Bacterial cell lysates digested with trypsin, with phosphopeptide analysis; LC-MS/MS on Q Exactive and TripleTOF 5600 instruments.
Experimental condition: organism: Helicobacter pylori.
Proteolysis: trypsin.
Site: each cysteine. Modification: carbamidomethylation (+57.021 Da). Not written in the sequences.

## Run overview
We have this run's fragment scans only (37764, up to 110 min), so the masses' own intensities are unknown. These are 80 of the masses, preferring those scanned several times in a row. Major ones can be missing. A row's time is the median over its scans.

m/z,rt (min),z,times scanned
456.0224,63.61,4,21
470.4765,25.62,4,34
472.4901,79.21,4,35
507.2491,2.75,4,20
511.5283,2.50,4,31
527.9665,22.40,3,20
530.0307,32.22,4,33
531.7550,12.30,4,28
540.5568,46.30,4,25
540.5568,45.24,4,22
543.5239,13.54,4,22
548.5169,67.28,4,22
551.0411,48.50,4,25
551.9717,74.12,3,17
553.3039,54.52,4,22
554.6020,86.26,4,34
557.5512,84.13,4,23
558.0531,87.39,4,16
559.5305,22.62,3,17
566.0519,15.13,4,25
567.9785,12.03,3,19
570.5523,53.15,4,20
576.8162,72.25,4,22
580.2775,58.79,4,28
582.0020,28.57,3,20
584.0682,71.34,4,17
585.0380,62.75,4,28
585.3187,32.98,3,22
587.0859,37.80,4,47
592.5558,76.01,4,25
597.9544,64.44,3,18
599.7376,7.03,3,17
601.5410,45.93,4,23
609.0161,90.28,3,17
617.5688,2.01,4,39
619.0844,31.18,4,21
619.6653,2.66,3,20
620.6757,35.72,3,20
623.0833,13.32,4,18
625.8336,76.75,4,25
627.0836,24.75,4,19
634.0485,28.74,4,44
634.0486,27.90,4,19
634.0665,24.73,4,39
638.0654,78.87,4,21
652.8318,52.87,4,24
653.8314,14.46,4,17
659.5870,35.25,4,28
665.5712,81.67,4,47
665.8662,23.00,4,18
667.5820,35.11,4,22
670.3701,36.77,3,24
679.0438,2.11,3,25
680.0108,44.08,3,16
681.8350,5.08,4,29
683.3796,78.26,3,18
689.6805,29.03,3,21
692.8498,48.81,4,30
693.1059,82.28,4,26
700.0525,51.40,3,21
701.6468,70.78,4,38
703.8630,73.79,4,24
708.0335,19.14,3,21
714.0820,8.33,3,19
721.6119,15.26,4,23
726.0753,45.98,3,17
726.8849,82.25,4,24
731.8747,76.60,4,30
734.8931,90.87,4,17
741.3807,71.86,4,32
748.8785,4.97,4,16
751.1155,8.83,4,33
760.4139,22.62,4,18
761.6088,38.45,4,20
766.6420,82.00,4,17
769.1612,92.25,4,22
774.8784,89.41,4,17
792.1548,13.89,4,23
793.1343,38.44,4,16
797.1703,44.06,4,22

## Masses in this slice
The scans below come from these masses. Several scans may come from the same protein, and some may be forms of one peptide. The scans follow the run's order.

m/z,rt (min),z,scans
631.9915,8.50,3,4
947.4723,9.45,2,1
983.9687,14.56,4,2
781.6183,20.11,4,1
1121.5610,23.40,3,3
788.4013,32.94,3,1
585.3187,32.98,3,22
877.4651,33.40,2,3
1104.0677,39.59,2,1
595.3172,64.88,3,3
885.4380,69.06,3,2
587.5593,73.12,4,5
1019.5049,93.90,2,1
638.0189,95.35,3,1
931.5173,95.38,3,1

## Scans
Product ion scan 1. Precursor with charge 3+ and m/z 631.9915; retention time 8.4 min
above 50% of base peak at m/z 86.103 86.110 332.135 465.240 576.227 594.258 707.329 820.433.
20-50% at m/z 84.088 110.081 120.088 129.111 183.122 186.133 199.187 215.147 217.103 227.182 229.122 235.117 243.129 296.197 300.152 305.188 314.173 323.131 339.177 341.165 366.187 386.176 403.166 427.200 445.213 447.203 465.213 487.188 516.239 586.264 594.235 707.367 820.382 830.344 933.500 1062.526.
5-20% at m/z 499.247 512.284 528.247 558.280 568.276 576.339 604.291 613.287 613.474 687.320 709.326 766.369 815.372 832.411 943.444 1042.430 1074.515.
Matched peaks:
305.188	y3
465.213	y4
594.258	y5
707.329	y6
820.433	y7
933.500	y8
229.122	b2
832.411	b8
447.203	y4-H2O
707.367	y13-H2O++
445.213	b4-H2O
943.444	b9-H2O
314.173	int AEI
403.166	int IEC
Possible sequences:
1) LDFSIANAEIIIECTGK, high
Source protein: Type I glyceraldehyde-3-phosphate dehydrogenase (gap, A0A7K1NZP3)

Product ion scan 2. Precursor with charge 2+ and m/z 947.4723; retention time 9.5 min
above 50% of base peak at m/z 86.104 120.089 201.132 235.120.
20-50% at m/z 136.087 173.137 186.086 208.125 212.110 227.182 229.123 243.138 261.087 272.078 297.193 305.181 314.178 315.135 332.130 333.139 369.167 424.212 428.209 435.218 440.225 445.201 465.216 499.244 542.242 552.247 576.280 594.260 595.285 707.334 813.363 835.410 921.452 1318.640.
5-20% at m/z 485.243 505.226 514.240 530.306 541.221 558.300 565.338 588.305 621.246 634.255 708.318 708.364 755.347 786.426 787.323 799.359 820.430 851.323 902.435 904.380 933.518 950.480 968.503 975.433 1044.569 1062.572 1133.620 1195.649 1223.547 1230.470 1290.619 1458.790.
The same neutral mass as scan 1, at another charge. Shared peaks include scan 1's b2, y3, y4, y5, y7 and y8.
Matched peaks:
305.181	y3
465.216	y4
594.260	y5
820.430	y7
933.518	y8
229.123	b2
558.300	b5-H2O
Possible sequences:
1) LDFSIANAEIIIECTGK, fairly high
Source protein: Type I glyceraldehyde-3-phosphate dehydrogenase (gap, A0A7K1NZP3)

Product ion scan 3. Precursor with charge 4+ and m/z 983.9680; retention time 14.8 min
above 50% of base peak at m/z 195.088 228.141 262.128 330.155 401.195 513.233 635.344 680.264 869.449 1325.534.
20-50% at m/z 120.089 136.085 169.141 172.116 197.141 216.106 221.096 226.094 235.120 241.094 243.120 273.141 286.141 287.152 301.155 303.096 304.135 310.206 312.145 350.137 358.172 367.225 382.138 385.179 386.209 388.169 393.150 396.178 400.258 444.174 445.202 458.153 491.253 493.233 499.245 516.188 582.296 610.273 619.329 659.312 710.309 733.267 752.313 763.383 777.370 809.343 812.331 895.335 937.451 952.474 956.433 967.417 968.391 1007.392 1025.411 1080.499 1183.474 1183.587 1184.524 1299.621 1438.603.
Matched peaks:
635.344	y6
869.449	y8
1299.621	y12
Possible sequences:
1) AGLQNSWMNFIVNNGNLNVTNANFSNQTPHGGFNLK, low
Source protein: a variant or close relative of Toxin (F7218_05675, A0A7K1P1H8), if the peptide is right

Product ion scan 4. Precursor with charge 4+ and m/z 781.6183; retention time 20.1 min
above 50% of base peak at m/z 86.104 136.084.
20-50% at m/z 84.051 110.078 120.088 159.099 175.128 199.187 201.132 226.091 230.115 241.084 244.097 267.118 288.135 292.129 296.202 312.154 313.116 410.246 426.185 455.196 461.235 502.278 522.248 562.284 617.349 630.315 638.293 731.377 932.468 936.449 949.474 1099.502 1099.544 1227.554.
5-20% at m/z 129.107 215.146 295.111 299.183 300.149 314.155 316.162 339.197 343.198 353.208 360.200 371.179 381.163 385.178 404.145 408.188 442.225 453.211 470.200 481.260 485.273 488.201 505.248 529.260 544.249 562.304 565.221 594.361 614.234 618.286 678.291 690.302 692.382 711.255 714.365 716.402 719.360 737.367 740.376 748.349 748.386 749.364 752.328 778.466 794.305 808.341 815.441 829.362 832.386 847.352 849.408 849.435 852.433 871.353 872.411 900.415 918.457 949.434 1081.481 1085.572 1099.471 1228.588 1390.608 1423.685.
Matched peaks:
360.200	y3
562.304	y5
748.386	y6
849.408	y7
936.449	y8
1099.502	y9
230.115	b2
343.198	b3
832.386	y7-NH3
918.457	y8-H2O
829.362	b8-H2O
Possible sequences:
1) TQISSNDTLLSMINQSYKYSTWTTNAR, fairly high
Source protein: a variant or close relative of Toxin (F7218_05675, A0A7K1P1H8)

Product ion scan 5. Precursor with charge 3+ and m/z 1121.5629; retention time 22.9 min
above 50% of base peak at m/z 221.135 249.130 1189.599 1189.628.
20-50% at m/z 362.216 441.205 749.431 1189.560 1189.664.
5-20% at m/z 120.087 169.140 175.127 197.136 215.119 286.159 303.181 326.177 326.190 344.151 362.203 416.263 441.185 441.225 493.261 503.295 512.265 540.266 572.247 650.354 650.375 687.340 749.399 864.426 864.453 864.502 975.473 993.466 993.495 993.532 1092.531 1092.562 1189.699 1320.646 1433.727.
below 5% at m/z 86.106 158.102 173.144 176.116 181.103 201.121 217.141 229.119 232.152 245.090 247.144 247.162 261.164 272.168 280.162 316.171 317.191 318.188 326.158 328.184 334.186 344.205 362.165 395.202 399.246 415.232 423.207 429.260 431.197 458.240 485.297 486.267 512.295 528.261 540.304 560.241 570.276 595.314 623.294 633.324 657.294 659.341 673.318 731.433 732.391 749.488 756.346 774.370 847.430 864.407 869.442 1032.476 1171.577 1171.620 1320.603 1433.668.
Matched peaks:
1092.562	y10
1320.646	y12
229.119	b2
633.324	b11++
1189.599	y11-NH3
1433.668	b26-NH3++
201.121	a2
Possible sequences:
1) DLTDKTTYTLLSGDNIKYNNQALADNVFSK, low
Source protein: a variant or close relative of Toxin (F7218_05675, A0A7K1P1H8), if the peptide is right

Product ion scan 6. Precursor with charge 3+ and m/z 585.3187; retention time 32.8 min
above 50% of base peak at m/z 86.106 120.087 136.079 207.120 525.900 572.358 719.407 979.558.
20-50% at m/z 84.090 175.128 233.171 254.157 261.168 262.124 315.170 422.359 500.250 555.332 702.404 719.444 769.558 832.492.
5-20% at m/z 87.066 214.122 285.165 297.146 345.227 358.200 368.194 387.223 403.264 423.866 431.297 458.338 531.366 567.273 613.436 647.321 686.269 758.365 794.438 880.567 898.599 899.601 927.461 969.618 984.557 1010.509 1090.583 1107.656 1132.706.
Matched peaks:
345.227	y3
572.358	y5
1107.656	y9
214.122	b2
315.170	b3
500.250	b5
647.321	b6
555.332	y5-NH3
702.404	y6-NH3
368.194	b4-H2O
758.365	b7-NH3
Possible sequences:
1) VNTANFQFLFNLGLR, fairly high
2) VNATNFQFLFNLGLR, very low
More than one peptide fits the precursor and some of the fragments.
Source protein: HopQ (hopQ, Q3KRX2)

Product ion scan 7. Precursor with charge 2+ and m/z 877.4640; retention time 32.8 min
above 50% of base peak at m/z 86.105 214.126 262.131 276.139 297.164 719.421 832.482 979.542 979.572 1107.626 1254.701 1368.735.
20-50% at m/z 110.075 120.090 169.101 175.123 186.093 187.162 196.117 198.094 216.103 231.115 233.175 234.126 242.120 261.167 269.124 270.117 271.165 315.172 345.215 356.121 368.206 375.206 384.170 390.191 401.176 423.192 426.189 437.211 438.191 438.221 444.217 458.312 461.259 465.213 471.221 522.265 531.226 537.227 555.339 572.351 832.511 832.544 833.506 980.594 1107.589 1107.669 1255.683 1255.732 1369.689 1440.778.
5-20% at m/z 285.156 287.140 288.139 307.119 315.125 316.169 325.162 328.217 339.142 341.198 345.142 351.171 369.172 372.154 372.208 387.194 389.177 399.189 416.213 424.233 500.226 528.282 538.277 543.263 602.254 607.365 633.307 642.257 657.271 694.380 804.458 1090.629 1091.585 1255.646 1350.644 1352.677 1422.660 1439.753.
Matched peaks:
458.312	y4
572.351	y5
719.421	y6
832.511	y7
979.572	y8
1107.626	y9
1254.701	y10
1368.735	y11
285.156	b3
Possible sequences:
1) VNATNFQFLFNLGLR, medium
2) VNTANFQFLFNLGLR, very low
More than one peptide fits the precursor and some of the fragments.
Source protein: Outer membrane protein (C2842_03705, A0AAC8SAW8), if the peptide is right

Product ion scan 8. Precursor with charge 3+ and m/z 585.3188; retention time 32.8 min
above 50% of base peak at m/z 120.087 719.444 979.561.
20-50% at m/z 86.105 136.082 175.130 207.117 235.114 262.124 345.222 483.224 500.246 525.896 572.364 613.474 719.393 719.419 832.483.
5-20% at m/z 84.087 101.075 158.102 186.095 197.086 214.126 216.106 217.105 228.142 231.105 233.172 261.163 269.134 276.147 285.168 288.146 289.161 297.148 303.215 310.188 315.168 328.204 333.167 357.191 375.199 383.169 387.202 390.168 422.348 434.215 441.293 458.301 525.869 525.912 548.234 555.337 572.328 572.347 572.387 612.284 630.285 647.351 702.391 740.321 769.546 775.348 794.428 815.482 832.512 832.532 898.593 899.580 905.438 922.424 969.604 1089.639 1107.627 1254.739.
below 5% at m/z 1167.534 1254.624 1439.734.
Same precursor as scan 6 and at about the same time. Shared peaks include that scan's b3, b5, y3 and y5.
Matched peaks:
345.222	y3
458.301	y4
572.347	y5
719.419	y6
832.512	y7
979.561	y8
1107.627	y9
315.168	b3
500.246	b5
922.424	b8
702.391	y6-NH3
815.482	y7-NH3
483.224	b5-NH3
630.285	b6-NH3
375.199	int LFN
Possible sequences:
1) VNTANFQFLFNLGLR, high
Source protein: HopQ (hopQ, Q3KRX2)

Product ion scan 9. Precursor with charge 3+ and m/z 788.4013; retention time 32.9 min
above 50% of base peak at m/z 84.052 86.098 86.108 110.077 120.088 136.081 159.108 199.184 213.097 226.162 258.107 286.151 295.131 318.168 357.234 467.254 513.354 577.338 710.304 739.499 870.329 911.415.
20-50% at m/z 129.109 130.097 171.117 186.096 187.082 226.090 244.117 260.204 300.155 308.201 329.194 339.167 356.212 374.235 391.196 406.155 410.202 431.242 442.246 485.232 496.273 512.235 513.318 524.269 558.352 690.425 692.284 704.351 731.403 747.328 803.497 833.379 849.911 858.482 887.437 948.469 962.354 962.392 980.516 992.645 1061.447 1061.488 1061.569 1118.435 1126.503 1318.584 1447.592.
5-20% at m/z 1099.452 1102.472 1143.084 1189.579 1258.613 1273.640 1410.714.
Matched peaks:
577.338	y5
690.425	y6
803.497	y7
962.392	b8
1061.488	b9
1318.584	b12
1447.592	b13
86.098	Imm-L/I
Possible sequences:
1) SSFCITHEVGAEEILLGM(ox)LLK, fairly high
Source protein: NADH-quinone oxidoreductase subunit G (F7218_03820, A0A7K1P0K7)

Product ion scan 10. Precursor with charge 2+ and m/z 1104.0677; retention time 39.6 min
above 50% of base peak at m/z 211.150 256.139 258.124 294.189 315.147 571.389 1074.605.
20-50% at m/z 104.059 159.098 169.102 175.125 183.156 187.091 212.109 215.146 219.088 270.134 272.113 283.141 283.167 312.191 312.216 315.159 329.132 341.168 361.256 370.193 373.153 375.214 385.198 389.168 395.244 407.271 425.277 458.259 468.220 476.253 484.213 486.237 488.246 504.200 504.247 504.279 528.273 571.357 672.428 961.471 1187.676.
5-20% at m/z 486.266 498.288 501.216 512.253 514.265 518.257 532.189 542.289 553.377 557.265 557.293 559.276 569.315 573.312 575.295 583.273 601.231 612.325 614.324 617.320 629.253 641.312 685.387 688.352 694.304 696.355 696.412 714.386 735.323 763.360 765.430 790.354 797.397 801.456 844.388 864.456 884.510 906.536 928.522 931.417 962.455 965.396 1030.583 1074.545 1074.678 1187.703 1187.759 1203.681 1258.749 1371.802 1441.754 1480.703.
Matched peaks:
571.389	y5
672.428	y6
906.536	y8
1074.605	y10
1187.703	y11
1258.749	y12
1371.802	y13
258.124	b2
315.147	b3
553.377	y5-H2O
931.417	b9-H2O
Possible sequences:
1) WAGMMSATLALPASFTPLTLK, fairly high
Source protein: Hydrogenase 1 small subunit (F7218_07485, A0A7K1P224)

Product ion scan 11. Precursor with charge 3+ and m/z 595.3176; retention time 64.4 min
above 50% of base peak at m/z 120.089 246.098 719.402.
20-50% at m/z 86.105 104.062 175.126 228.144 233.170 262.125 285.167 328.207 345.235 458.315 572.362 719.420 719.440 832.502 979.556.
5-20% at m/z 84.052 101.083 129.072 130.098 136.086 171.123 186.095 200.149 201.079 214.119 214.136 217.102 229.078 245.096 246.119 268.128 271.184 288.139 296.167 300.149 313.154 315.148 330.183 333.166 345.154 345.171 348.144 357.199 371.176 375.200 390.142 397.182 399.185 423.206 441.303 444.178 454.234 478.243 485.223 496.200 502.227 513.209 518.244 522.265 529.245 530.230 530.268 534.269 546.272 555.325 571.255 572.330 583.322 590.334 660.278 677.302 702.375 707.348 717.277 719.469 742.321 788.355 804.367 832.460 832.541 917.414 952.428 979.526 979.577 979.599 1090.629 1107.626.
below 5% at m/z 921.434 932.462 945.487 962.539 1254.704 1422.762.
Matched peaks:
458.315	y4
572.362	y5
719.420	y6
832.502	y7
979.577	y8
1107.626	y9
1254.704	y10
214.119	b2
345.154	b3
530.230	b5
677.302	b6
952.428	b8
555.325	y5-NH3
962.539	y8-NH3
1422.762	y12-NH3
513.209	b5-NH3
660.278	b6-NH3
788.355	b7-NH3
375.200	int LFN
423.206	int FQF
Possible sequences:
1) VNMANFQFLFNLGLR, fairly high
Source protein: a variant or close relative of HopQ (hopQ, Q3KRX2)

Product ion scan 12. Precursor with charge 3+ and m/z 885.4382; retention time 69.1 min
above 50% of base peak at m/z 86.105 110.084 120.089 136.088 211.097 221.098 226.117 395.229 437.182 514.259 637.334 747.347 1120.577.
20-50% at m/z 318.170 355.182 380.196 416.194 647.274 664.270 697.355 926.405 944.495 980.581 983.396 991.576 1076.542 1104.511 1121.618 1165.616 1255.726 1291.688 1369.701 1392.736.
Matched peaks: none made
Possible sequences: none found

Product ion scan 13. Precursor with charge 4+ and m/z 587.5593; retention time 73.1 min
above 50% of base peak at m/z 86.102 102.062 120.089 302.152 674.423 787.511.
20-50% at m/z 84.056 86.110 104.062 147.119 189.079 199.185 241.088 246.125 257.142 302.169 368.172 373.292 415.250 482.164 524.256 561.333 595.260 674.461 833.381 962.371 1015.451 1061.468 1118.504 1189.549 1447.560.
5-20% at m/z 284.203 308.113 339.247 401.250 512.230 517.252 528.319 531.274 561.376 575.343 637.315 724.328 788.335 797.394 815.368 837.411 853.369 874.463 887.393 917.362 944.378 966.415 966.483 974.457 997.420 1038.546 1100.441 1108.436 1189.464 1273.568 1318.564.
Against scan 9, the neutral mass is about 15.97 Da lighter. Recurring here: that scan's b9 and b12. Shifted by that mass: that scan's y7 to 787.511.
Matched peaks:
561.333	y5
674.423	y6
787.511	y7
482.164	b4
595.260	b5
1061.468	b9
1118.504	b10
1189.549	b11
1318.564	b12
837.411	b15++
944.378	b8-H2O
302.152	int LGM
512.230	int CITH
Possible sequences:
1) SSFCITHEVGAEEILLGMLLK, fairly high
Source protein: NADH-quinone oxidoreductase subunit G (F7218_03820, A0A7K1P0K7)

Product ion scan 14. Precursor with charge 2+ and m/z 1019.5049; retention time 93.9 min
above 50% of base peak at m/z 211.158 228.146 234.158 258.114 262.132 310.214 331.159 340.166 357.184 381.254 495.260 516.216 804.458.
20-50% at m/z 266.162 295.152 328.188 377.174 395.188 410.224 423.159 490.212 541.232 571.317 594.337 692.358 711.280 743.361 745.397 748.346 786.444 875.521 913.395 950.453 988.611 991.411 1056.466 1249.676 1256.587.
Matched peaks:
495.260	y4
804.458	y7
1249.676	y11
357.184	b3
331.159	y3-NH3
786.444	y7-H2O
541.232	b5-H2O
310.214	int PLV
Possible sequences:
1) NLEDSMVNFLAPLVFNSK, low
Source protein: Flagellar assembly factor FliW 1 (fliW1, O25769), if the peptide is right

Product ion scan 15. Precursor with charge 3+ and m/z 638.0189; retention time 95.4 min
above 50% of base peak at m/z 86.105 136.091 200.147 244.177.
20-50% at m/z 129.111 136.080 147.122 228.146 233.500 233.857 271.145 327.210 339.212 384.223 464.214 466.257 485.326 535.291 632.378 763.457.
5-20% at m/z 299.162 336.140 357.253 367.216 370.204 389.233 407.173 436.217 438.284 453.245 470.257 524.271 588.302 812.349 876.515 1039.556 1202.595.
Matched peaks:
357.253	y3
632.378	y6
876.515	y8
1039.556	y9
384.223	b4
Possible sequences:
1) NIVGNVLYYLMFGALPK, fairly high
Source protein: Hydrogenase 1 small subunit (F7218_07485, A0A7K1P224)

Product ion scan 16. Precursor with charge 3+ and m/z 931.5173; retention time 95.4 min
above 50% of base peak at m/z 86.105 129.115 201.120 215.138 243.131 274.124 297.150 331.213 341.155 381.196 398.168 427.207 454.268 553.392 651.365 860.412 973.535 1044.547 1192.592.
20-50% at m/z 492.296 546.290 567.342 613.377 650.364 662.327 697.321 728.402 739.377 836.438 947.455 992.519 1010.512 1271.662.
Matched peaks:
546.290	y5
973.535	y9
613.377	b5
1010.512	b9
728.402	y7-H2O
992.519	b9-H2O
Possible sequences:
1) LISWLGPQDLSVLVNIALNSITNPSK, low
Source protein: Toxin (F7218_05675, A0A7K1P1H8), if the peptide is right

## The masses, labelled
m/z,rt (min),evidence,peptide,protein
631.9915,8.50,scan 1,LDFSIANAEIIIECTGK,gap
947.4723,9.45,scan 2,LDFSIANAEIIIECTGK,gap
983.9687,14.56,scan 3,AGLQNSWMNFIVNNGNLNVTNANFSNQTPHGGFNLK (uncertain),"a variant or close relative of Toxin (A0A7K1P1H8), if the peptide is right"
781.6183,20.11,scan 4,TQISSNDTLLSMINQSYKYSTWTTNAR,a variant or close relative of Toxin (A0A7K1P1H8)
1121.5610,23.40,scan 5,DLTDKTTYTLLSGDNIKYNNQALADNVFSK (uncertain),"a variant or close relative of Toxin (A0A7K1P1H8), if the peptide is right"
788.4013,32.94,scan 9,SSFCITHEVGAEEILLGM(ox)LLK,NADH-quinone oxidoreductase subunit G (A0A7K1P0K7)
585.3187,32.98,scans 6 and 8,VNTANFQFLFNLGLR,hopQ
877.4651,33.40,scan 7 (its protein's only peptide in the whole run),VNATNFQFLFNLGLR (uncertain),"Outer membrane protein (A0AAC8SAW8), if the peptide is right (rests on one peptide)"
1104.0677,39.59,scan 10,WAGMMSATLALPASFTPLTLK,Hydrogenase 1 small subunit (A0A7K1P224)
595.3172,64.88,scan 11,VNMANFQFLFNLGLR,a variant or close relative of hopQ
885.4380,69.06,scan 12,not assigned,-
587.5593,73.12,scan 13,SSFCITHEVGAEEILLGMLLK,NADH-quinone oxidoreductase subunit G (A0A7K1P0K7)
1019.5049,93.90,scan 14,NLEDSMVNFLAPLVFNSK (uncertain),"fliW1, if the peptide is right"
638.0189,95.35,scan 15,NIVGNVLYYLMFGALPK,Hydrogenase 1 small subunit (A0A7K1P224)
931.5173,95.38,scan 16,LISWLGPQDLSVLVNIALNSITNPSK (uncertain),"Toxin (A0A7K1P1H8), if the peptide is right"

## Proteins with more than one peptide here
- Scans 6, 8 and 11: 2 peptides of HopQ (hopQ, Q3KRX2) or of its close relatives.
- Scans 10 and 15: 2 peptides of Hydrogenase 1 small subunit (F7218_07485, A0A7K1P224). These scans cover residues 48-68 and 224-240 of its 384 residues.